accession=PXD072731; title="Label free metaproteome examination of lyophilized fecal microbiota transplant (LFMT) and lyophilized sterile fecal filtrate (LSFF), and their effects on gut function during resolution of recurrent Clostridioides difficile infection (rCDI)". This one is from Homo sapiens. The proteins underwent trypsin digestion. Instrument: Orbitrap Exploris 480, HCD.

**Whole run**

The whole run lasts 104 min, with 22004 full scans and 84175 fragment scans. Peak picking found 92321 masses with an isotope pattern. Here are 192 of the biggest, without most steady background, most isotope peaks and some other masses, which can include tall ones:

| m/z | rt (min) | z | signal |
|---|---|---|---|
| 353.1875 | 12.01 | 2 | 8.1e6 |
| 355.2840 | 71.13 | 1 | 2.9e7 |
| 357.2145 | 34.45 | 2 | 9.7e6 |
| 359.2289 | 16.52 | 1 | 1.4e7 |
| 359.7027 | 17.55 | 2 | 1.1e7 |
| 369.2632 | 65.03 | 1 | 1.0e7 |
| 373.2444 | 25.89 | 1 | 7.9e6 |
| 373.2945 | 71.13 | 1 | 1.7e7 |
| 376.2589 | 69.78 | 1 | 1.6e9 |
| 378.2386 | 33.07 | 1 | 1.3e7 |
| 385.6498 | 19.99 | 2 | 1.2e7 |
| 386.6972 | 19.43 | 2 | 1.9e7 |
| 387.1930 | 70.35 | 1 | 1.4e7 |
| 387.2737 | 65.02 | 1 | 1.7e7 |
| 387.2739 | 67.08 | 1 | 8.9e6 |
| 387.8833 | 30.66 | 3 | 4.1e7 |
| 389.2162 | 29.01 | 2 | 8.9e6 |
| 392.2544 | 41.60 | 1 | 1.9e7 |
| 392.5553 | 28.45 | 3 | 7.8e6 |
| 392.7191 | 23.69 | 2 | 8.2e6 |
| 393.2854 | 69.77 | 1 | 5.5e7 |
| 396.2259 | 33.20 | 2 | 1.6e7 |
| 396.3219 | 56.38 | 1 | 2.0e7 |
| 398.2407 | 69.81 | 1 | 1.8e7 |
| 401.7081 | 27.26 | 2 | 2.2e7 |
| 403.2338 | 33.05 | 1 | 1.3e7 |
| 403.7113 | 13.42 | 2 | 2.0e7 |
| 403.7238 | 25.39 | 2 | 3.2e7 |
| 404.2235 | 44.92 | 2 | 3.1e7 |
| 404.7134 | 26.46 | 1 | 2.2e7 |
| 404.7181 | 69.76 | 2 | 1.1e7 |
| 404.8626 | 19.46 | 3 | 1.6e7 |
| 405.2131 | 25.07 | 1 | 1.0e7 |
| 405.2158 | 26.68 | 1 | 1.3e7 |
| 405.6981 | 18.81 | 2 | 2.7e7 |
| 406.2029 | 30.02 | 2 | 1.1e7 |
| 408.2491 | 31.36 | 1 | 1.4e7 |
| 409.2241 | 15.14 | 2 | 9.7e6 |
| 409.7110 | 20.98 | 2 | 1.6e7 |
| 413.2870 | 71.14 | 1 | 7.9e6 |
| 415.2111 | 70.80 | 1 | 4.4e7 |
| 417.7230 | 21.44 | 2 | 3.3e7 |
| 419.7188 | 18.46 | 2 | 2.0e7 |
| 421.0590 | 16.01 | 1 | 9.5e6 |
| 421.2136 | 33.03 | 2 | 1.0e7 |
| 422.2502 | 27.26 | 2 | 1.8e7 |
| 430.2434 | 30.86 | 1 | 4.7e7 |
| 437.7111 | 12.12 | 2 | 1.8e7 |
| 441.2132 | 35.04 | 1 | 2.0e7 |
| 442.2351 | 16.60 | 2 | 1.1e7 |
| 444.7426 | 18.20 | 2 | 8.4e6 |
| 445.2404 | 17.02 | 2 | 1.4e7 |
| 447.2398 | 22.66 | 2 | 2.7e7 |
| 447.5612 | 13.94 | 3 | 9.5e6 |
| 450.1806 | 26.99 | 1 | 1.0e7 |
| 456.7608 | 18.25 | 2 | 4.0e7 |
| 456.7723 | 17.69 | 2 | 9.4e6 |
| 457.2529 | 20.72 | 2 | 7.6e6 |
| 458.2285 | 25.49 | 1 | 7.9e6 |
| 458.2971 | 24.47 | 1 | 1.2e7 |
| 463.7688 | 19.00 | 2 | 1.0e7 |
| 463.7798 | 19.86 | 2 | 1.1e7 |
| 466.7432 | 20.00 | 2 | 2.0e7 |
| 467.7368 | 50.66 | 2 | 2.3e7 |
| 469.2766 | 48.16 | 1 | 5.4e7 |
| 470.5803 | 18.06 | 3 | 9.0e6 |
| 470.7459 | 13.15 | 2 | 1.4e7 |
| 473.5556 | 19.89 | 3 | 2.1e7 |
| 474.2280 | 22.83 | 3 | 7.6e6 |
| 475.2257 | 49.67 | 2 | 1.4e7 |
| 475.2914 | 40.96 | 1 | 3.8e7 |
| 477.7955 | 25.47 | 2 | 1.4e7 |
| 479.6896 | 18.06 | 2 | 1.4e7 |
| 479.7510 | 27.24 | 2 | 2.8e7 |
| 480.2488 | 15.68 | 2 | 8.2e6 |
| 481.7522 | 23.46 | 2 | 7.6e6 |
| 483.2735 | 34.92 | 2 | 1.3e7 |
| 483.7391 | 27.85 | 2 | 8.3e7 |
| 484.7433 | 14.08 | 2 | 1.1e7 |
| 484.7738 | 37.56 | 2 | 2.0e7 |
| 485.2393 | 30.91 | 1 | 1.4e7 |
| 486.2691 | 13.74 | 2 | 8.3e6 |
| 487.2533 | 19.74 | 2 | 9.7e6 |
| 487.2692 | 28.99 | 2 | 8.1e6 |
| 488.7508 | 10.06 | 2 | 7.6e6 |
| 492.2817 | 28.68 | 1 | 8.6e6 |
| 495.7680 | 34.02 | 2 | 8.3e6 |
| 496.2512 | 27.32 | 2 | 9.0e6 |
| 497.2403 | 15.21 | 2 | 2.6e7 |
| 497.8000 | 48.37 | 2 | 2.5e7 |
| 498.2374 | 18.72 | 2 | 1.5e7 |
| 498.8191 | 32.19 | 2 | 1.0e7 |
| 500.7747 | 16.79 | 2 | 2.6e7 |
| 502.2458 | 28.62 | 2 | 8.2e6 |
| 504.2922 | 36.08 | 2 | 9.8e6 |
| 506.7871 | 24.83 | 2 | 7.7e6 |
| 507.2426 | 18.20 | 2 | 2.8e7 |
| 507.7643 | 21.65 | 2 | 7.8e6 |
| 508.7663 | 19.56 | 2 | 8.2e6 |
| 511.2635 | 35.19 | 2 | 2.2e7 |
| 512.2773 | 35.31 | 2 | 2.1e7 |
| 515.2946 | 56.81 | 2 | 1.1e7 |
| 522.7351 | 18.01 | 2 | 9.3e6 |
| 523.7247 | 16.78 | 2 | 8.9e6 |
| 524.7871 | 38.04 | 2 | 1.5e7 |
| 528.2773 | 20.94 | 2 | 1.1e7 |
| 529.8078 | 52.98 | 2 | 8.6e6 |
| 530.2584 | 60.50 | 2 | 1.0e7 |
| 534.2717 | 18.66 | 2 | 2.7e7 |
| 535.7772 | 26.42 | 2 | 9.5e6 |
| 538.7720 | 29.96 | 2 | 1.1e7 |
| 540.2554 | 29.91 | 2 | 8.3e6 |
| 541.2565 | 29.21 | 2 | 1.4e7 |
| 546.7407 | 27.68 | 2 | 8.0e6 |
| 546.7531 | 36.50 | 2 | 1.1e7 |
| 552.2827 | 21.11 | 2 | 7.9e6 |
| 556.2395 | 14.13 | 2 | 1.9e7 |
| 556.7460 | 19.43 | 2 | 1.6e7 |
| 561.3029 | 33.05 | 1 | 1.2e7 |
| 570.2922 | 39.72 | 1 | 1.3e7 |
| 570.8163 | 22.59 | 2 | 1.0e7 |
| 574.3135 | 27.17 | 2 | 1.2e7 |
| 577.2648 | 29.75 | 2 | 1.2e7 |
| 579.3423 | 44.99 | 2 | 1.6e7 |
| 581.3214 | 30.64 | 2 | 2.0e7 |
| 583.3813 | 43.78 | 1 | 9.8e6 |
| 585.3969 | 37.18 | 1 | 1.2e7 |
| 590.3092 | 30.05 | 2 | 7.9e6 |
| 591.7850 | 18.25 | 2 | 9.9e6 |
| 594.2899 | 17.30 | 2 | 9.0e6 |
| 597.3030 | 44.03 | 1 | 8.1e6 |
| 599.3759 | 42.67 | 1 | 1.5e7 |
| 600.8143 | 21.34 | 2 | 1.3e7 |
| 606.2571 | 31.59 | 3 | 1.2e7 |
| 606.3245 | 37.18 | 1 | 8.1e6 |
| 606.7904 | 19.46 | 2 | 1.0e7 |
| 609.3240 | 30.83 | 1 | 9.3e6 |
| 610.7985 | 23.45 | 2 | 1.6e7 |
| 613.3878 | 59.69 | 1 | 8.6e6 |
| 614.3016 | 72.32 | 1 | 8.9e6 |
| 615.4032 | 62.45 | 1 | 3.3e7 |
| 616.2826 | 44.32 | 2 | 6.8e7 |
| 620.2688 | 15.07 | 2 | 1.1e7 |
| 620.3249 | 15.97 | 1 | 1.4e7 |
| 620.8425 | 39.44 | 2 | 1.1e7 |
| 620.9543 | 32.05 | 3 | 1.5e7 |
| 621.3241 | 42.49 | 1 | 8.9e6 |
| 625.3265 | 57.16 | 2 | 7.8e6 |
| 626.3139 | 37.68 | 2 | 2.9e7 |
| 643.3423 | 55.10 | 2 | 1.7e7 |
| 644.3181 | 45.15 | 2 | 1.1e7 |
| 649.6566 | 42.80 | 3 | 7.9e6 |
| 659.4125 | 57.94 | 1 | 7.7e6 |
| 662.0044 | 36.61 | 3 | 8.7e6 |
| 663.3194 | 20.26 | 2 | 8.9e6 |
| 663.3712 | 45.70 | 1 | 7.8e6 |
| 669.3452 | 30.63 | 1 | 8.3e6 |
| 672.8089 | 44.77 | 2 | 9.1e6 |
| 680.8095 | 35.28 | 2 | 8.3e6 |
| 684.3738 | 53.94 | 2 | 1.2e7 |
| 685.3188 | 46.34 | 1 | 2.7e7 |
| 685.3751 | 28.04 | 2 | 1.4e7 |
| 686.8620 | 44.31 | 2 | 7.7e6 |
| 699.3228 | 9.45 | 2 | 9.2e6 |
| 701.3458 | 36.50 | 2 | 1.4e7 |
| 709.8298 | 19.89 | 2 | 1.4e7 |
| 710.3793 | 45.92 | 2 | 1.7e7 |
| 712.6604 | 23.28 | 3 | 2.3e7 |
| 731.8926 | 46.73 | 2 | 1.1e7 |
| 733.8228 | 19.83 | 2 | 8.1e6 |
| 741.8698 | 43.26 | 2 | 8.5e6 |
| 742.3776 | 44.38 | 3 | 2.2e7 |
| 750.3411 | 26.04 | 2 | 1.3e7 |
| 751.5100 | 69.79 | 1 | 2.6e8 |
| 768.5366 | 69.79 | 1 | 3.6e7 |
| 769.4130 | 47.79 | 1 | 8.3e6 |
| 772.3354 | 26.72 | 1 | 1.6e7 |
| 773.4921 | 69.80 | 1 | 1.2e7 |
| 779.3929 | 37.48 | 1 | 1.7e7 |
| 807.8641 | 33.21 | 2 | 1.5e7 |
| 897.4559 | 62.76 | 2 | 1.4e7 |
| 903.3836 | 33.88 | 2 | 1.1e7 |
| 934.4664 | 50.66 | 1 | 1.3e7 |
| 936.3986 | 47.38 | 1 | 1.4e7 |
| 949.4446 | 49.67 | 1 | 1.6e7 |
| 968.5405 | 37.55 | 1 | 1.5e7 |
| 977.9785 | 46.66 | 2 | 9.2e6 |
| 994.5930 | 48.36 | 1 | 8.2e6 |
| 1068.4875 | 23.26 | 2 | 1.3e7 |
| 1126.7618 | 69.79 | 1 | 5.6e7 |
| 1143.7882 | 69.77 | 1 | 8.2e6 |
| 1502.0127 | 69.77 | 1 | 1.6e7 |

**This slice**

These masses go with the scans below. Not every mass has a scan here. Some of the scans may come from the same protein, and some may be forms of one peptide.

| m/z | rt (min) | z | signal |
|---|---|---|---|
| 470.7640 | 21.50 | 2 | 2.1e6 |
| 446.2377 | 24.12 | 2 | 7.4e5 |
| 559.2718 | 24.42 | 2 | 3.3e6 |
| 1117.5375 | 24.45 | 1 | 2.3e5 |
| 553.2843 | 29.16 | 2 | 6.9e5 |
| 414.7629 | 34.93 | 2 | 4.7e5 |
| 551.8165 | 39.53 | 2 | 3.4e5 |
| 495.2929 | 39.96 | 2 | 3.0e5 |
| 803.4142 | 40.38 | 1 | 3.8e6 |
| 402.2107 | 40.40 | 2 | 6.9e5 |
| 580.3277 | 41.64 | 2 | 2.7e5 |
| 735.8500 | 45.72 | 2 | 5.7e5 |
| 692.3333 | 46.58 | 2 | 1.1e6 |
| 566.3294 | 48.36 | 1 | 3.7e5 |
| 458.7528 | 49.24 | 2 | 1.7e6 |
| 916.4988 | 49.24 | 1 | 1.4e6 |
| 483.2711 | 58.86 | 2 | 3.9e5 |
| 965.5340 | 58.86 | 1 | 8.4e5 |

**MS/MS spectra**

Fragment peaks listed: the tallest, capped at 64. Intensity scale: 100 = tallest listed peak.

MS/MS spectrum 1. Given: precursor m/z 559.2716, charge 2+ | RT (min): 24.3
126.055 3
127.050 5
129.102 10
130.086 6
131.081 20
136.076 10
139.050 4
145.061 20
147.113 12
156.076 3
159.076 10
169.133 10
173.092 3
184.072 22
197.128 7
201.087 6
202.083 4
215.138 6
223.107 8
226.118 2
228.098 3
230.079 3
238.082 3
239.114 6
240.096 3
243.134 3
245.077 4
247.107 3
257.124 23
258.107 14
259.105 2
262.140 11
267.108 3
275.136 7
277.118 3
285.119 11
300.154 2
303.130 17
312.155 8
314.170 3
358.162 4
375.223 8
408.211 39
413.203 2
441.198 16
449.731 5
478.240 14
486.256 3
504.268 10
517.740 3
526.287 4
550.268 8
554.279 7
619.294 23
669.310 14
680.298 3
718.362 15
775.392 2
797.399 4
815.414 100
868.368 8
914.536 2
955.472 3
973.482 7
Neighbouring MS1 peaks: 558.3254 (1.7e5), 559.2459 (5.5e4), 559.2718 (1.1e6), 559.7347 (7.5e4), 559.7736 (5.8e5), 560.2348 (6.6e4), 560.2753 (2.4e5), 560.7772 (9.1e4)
Call: GSGTPVDELDK [99%]
Protein: Phospholipase A2 (PLA2G1B, P04054)
Peak labels: y(1) at 147.11, y(2) at 262.14, y(3) at 375.22, y(4) at 504.27, y(5) at 619.29, y(6) at 718.36, y(7) at 815.41, y(7)²⁺ at 408.21, y(9) at 973.48, b(2) at 145.06, b(3) at 202.08, b(4) at 303.13, y(1)-H2O at 129.10, y(1)-NH3 at 130.09, y(4)-H2O at 486.26, y(7)-H2O at 797.40, y(8)-H2O²⁺ at 449.73, y(9)-H2O at 955.47, y(9)-H2O²⁺ at 478.24, b(2)-H2O at 127.05, b(3)-H2O at 184.07, b(4)-H2O at 285.12, a(4) at 275.14, parent-H2O²⁺ at 550.27, GT-CO internal at 131.08, GT internal at 159.08, PV-CO internal at 169.13, PV internal at 197.13, EL-CO internal at 215.14, EL internal at 243.13, DE internal at 245.08, PVD internal at 312.16, DEL internal at 358.16, TPVD internal at 413.20, PVDE internal at 441.20, PVDEL internal at 554.28, PVDELD internal at 669.31

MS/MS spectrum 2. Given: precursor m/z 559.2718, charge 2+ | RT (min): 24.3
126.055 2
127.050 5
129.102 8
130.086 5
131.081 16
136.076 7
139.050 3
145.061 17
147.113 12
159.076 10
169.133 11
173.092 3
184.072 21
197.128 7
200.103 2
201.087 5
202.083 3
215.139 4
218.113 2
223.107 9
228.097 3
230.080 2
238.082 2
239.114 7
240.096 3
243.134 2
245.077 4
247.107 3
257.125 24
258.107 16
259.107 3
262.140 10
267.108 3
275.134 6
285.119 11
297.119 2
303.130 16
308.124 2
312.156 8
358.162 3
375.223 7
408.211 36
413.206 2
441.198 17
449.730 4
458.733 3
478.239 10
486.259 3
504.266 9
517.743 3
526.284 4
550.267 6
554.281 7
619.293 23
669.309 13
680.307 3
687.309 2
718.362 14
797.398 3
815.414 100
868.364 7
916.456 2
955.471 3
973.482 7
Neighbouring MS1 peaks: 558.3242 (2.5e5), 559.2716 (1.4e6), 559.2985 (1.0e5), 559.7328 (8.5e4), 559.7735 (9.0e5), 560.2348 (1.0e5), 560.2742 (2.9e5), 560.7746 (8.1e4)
Same precursor as scan 1 and at about the same time. Recurring here: scan 1's y(2), y(3), y(4), y(5), y(6), y(7), y(7)²⁺ and y(9).
Call: GSGTPVDELDK [99%]
Protein: Phospholipase A2 (PLA2G1B, P04054)
Peak labels: y(1) at 147.11, y(2) at 262.14, y(3) at 375.22, y(4) at 504.27, y(5) at 619.29, y(6) at 718.36, y(7) at 815.41, y(7)²⁺ at 408.21, y(8) at 916.46, y(8)²⁺ at 458.73, y(9) at 973.48, b(2) at 145.06, b(3) at 202.08, b(4) at 303.13, y(1)-H2O at 129.10, y(1)-NH3 at 130.09, y(4)-H2O at 486.26, y(7)-H2O at 797.40, y(8)-H2O²⁺ at 449.73, y(9)-H2O at 955.47, y(9)-H2O²⁺ at 478.24, b(2)-H2O at 127.05, b(3)-H2O at 184.07, b(4)-H2O at 285.12, a(4) at 275.13, parent-H2O²⁺ at 550.27, GT-CO internal at 131.08, GT internal at 159.08, PV-CO internal at 169.13, PV internal at 197.13, EL-CO internal at 215.14, EL internal at 243.13, DE internal at 245.08, PVD internal at 312.16, DEL internal at 358.16, TPVD internal at 413.21, PVDE internal at 441.20, PVDEL internal at 554.28, PVDELD internal at 669.31

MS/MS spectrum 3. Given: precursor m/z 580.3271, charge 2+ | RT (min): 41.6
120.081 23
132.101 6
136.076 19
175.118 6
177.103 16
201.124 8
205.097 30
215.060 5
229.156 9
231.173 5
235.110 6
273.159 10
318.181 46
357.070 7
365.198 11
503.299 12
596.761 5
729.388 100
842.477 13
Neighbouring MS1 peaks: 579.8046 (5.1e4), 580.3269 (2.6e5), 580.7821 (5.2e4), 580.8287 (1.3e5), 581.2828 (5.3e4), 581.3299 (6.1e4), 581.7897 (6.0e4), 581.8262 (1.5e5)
Call: GFLLPESQIR [99%]
Protein: Carboxypeptidase B (CPB1, P15086)
Peak labels: y(1) at 175.12, y(4) at 503.30, y(6) at 729.39, y(6)²⁺ at 365.20, y(7) at 842.48, b(2) at 205.10, b(3) at 318.18, a(2) at 177.10, imm(F) at 120.08

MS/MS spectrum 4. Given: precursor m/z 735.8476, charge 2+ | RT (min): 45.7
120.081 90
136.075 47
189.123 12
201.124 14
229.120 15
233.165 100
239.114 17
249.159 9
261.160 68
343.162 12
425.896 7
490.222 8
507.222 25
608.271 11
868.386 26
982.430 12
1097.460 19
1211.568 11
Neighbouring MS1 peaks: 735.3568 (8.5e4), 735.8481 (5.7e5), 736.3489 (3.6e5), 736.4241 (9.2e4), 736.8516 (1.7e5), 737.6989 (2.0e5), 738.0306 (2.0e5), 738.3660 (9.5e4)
Call: FLLDNPYTHTYS [99%]
Protein: Phospholipase A2 (PLA2G1B, P04054)
Peak labels: y(4) at 507.22, y(5) at 608.27, y(7) at 868.39, y(8) at 982.43, y(9) at 1097.46, b(2) at 261.16, a(2) at 233.17, LD-CO internal at 201.12, LD internal at 229.12, TH internal at 239.11, LDN internal at 343.16, imm(F) at 120.08, imm(Y) at 136.08

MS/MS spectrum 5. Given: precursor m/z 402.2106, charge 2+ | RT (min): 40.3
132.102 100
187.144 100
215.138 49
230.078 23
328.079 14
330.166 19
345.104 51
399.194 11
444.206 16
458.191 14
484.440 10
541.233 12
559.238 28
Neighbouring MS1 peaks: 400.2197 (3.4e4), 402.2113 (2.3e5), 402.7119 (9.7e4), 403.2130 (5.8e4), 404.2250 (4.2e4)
Call: TLDNDIL [98%]
Protein: Trypsin-2 (PRSS2, P07478)
Peak labels: y(1) at 132.10, b(2) at 215.14, b(3) at 330.17, b(4) at 444.21, b(5) at 559.24, b(5)-H2O at 541.23, a(2) at 187.14, DN internal at 230.08, DND internal at 345.10, LDND internal at 458.19

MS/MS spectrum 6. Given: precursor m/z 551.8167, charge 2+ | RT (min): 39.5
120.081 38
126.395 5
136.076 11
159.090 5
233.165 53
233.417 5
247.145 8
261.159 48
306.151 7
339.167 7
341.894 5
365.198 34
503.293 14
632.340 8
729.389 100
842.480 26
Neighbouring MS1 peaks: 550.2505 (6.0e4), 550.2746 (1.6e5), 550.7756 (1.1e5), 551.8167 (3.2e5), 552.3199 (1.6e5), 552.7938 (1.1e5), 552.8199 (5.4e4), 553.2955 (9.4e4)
Relative to scan 3, the neutral mass is about 57.02 Da lighter. The peaks in common include that scan's y(4), y(6), y(6)²⁺ and y(7). Moved by the same mass: that scan's b(3) to 261.16 (b(2) here).
Call: FLLPESQIR [99%]
Protein: Carboxypeptidase B (CPB1, P15086)
Peak labels: y(4) at 503.29, y(5) at 632.34, y(6) at 729.39, y(6)²⁺ at 365.20, y(7) at 842.48, b(2) at 261.16, a(2) at 233.17, imm(F) at 120.08

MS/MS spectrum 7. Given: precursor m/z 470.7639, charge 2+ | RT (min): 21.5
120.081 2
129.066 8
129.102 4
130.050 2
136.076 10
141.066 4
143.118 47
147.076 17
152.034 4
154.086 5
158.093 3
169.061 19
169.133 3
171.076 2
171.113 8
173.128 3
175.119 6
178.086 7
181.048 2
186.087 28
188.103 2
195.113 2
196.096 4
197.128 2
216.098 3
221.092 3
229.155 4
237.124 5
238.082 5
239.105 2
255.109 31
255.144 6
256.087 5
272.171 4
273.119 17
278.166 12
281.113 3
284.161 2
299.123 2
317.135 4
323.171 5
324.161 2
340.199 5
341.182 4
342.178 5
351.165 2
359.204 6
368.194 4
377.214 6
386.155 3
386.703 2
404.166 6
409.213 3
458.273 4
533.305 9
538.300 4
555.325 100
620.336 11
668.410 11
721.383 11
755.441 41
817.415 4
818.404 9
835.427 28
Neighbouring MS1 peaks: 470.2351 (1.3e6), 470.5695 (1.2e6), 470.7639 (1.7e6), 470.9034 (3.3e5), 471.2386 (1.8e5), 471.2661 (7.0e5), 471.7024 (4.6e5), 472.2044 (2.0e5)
Call: GQSLPVSPR [99%]
Protein: Cell adhesion molecule CEACAM5 (CEACAM5, P06731) (or a close relative)
Peak labels: y(1) at 175.12, y(2) at 272.17, y(3) at 359.20, y(4) at 458.27, y(5) at 555.33, y(5)²⁺ at 278.17, y(6) at 668.41, y(7) at 755.44, b(2) at 186.09, b(3) at 273.12, y(2)-NH3 at 255.14, y(3)-NH3 at 342.18, y(5)-NH3 at 538.30, b(2)-NH3 at 169.06, b(3)-H2O at 255.11, b(4)-H2O at 368.19, a(2) at 158.09, PV-CO internal at 169.13, QS-CO internal at 188.10, PV internal at 197.13, QS internal at 216.10, PVS internal at 284.16

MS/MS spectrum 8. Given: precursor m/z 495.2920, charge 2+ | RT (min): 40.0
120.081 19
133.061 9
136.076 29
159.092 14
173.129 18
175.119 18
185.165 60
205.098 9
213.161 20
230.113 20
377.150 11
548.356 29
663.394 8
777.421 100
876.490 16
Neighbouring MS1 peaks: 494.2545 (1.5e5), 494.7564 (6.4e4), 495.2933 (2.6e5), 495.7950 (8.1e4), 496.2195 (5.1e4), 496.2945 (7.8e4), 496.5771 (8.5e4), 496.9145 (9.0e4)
Call: LVNDFIIR [98%]
Protein: Pancreatic secretory granule membrane major glycoprotein GP2 (GP2, P55259) (or a close relative)
Peak labels: y(1) at 175.12, y(4) at 548.36, y(5) at 663.39, y(6) at 777.42, y(7) at 876.49, b(2) at 213.16, a(2) at 185.17, imm(F) at 120.08

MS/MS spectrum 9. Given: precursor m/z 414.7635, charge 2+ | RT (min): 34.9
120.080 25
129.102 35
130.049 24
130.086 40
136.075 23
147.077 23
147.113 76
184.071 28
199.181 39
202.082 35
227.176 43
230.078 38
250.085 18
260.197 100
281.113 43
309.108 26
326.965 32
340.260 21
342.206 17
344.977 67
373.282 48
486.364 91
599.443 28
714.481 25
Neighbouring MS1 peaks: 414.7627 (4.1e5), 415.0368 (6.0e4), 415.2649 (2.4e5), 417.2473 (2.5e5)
Call: NDILLIK [99%]
Protein: Trypsin-2 (PRSS2, P07478)
Peak labels: y(1) at 147.11, y(2) at 260.20, y(3) at 373.28, y(4) at 486.36, y(5) at 599.44, y(6) at 714.48, b(2) at 230.08, y(1)-H2O at 129.10, y(1)-NH3 at 130.09, a(2) at 202.08, IL-CO internal at 199.18, IL internal at 227.18, ILL internal at 340.26

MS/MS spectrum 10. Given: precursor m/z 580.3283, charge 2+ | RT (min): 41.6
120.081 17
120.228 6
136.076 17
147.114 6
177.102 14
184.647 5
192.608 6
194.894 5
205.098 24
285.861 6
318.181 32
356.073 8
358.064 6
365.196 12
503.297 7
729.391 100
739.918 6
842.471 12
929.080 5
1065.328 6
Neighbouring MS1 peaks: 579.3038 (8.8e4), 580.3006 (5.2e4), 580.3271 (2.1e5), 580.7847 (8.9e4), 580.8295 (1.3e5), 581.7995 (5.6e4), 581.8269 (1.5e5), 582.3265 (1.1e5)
Same precursor as scan 3 and at about the same time. The peaks in common include scan 3's b(2), b(3), y(4), y(6), y(6)²⁺ and y(7).
Call: GFLLPESQIR [80%]
Protein: Carboxypeptidase B (CPB1, P15086), if the peptide is right
Peak labels: y(4) at 503.30, y(6) at 729.39, y(6)²⁺ at 365.20, y(7) at 842.47, b(2) at 205.10, b(3) at 318.18, a(2) at 177.10, imm(F) at 120.08

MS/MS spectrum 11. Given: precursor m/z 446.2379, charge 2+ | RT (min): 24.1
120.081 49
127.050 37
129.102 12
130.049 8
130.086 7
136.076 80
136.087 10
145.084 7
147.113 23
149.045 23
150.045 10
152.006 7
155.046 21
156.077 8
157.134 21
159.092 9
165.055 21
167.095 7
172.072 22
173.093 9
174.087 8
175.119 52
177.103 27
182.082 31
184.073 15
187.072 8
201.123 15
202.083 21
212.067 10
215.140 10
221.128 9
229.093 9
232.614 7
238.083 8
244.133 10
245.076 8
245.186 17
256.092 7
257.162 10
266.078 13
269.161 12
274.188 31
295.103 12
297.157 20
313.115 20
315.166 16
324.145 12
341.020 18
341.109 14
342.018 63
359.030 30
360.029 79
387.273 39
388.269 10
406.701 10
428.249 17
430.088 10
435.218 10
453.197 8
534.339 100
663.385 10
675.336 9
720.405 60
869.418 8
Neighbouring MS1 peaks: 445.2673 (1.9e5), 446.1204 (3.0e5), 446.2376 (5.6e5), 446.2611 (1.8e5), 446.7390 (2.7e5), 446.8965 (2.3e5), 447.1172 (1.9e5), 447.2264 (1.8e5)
Call: GNGEFIVR [99%]
Protein: Pancreatic secretory granule membrane major glycoprotein GP2 (GP2, P55259)
Peak labels: y(1) at 175.12, y(2) at 274.19, y(3) at 387.27, y(4) at 534.34, y(5) at 663.39, y(6) at 720.41, b(2) at 172.07, b(3) at 229.09, y(2)-NH3 at 257.16, b(2)-NH3 at 155.05, b(3)-NH3 at 212.07, b(4)-NH3 at 341.11, imm(F) at 120.08

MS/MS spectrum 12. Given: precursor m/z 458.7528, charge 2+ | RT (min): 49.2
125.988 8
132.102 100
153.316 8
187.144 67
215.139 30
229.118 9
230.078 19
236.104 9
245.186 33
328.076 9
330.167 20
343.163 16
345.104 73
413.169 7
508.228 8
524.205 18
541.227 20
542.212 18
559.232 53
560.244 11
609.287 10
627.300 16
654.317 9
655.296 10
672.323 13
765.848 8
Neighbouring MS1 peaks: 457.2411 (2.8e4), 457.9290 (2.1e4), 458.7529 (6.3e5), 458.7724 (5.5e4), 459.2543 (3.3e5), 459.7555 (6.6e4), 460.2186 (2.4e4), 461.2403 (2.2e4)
Compared with scan 5, the neutral mass is about 113.08 Da heavier. The peaks in common include scan 5's b(2), b(3), b(5) and y(1).
Call: TLDNDILL [98%]
Protein: Trypsin-2 (PRSS2, P07478)
Peak labels: y(1) at 132.10, y(2) at 245.19, b(2) at 215.14, b(3) at 330.17, b(5) at 559.23, b(6) at 672.32, b(5)-H2O at 541.23, b(5)-NH3 at 542.21, b(6)-H2O at 654.32, b(6)-NH3 at 655.30, a(2) at 187.14, LD internal at 229.12, DN internal at 230.08, LDN internal at 343.16, DND internal at 345.10

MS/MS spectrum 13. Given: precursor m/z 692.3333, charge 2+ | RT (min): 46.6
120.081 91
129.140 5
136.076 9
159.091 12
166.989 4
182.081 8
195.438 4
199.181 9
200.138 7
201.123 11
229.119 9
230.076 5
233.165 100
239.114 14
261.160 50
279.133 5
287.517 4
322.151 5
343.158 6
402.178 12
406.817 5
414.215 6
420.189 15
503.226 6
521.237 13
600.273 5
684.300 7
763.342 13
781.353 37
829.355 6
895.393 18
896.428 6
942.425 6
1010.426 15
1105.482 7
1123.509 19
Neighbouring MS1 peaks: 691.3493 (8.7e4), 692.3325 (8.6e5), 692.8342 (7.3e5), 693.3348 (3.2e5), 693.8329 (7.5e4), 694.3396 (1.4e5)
Relative to scan 4, the neutral mass is about 87.03 Da lighter. Recurring here: that scan's b(2). Shifted by that mass: that scan's y(4) to 420.19 (y(3) here), y(5) to 521.24 (y(4) here), y(7) to 781.35 (y(6) here), y(8) to 895.39 (y(7) here), y(9) to 1010.43 (y(8) here).
Call: FLLDNPYTHTY [99%]
Protein: Phospholipase A2 (PLA2G1B, P04054)
Peak labels: y(1) at 182.08, y(3) at 420.19, y(4) at 521.24, y(5) at 684.30, y(6) at 781.35, y(7) at 895.39, y(8) at 1010.43, y(9) at 1123.51, b(2) at 261.16, y(3)-H2O at 402.18, y(4)-H2O at 503.23, y(6)-H2O at 763.34, a(2) at 233.17, LD-CO internal at 201.12, LD internal at 229.12, DN internal at 230.08, TH internal at 239.11, imm(F) at 120.08, imm(Y) at 136.08

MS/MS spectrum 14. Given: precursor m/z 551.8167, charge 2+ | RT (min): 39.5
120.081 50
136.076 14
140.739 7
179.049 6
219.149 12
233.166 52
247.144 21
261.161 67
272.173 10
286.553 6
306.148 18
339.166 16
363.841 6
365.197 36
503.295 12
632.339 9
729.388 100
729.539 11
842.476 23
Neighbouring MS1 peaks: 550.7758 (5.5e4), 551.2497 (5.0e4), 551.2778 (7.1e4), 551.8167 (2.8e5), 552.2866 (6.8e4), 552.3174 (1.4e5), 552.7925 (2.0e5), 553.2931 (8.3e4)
Same precursor as scan 6 and at about the same time. Recurring here: scan 6's b(2), y(4), y(5), y(6), y(6)²⁺ and y(7).
Call: FLLPESQIR [99%]
Protein: Carboxypeptidase B (CPB1, P15086)
Peak labels: y(4) at 503.30, y(5) at 632.34, y(6) at 729.39, y(6)²⁺ at 365.20, y(7) at 842.48, b(2) at 261.16, a(2) at 233.17, imm(F) at 120.08

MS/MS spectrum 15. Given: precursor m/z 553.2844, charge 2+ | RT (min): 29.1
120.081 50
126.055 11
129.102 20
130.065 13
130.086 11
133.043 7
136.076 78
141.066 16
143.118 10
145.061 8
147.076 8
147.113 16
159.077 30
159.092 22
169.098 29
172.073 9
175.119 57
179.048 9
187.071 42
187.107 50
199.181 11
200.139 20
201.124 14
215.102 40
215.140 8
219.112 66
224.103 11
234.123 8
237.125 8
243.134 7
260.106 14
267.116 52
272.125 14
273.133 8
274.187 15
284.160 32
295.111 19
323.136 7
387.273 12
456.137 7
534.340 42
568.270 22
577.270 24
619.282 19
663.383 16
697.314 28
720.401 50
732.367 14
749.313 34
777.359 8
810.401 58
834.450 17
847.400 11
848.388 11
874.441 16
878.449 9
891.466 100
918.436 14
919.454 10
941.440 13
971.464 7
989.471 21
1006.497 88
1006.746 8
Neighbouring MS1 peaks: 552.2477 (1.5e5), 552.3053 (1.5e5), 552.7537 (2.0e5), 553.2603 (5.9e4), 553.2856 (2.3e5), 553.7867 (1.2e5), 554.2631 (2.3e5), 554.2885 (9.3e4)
Against scan 11, this peptide measures about 214.09 Da heavier. The peaks in common include that scan's y(1), y(2), y(3), y(4), y(5) and y(6).
Call: VDGNGEFIVR [99%]
Protein: Pancreatic secretory granule membrane major glycoprotein GP2 (GP2, P55259)
Peak labels: y(1) at 175.12, y(2) at 274.19, y(3) at 387.27, y(4) at 534.34, y(5) at 663.38, y(6) at 720.40, y(7) at 834.45, y(8) at 891.47, y(9) at 1006.50, b(2) at 215.10, b(3) at 272.13, y(8)-NH3 at 874.44, y(9)-NH3 at 989.47, a(2) at 187.11, imm(F) at 120.08

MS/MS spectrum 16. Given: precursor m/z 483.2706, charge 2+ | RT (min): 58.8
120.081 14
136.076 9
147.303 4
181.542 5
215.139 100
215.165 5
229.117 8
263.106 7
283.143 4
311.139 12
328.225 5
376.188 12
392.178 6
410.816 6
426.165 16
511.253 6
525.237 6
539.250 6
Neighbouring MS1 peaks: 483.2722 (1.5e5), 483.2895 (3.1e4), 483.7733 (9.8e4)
Call: LDFYVLPV [99%]
Protein: Carboxypeptidase B (CPB1, P15086) (or a close relative)
Peak labels: y(2) at 215.14, y(3) at 328.23, b(2) at 229.12, b(3) at 376.19, b(4) at 539.25, a(4) at 511.25, FY-CO internal at 283.14, FY internal at 311.14, DFY internal at 426.17, DFYV internal at 525.24, imm(F) at 120.08, imm(Y) at 136.08

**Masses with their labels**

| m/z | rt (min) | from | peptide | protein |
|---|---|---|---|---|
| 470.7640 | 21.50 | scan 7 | GQSLPVSPR | CEACAM5 (or a close relative) |
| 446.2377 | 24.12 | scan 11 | GNGEFIVR | GP2 |
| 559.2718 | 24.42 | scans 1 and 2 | GSGTPVDELDK | PLA2G1B |
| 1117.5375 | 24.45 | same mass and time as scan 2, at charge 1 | GSGTPVDELDK | PLA2G1B |
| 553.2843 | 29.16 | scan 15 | VDGNGEFIVR | GP2 |
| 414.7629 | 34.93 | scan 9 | NDILLIK | PRSS2 |
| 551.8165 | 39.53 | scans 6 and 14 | FLLPESQIR | CPB1 |
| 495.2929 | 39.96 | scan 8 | LVNDFIIR | GP2 (or a close relative) |
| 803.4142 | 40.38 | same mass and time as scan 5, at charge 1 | TLDNDIL | PRSS2 |
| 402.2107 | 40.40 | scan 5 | TLDNDIL | PRSS2 |
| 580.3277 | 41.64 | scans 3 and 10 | GFLLPESQIR | CPB1 |
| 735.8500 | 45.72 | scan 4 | FLLDNPYTHTYS | PLA2G1B |
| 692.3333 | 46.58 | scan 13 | FLLDNPYTHTY | PLA2G1B |
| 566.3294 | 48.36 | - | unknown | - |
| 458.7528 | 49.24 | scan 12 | TLDNDILL | PRSS2 |
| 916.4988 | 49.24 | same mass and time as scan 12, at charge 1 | TLDNDILL | PRSS2 |
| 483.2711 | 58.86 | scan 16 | LDFYVLPV | CPB1 (or a close relative) |
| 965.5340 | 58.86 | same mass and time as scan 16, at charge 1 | LDFYVLPV | CPB1 (or a close relative) |

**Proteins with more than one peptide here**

- Scans 1, 2, 4 and 13: 3 peptides of Phospholipase A2 (PLA2G1B, P04054). These scans cover residues 55-65 and 85-96 of its 148 residues.
- Scans 3, 6, 14 and 16: 3 peptides of Carboxypeptidase B (CPB1, P15086). These scans cover residues 210-217 and 386-395 of its 417 residues. 1 of the peptides could also come from a close relative. Scan 10 may belong here too.
- Scans 5, 9 and 12: 3 peptides of Trypsin-2 (PRSS2, P07478). These scans cover residues 103-112 of its 247 residues.
- Scans 8, 11 and 15: 3 peptides of Pancreatic secretory granule membrane major glycoprotein GP2 (GP2, P55259). These scans cover residues 303-310 and 345-354 of its 537 residues. 1 of the peptides could also come from a close relative.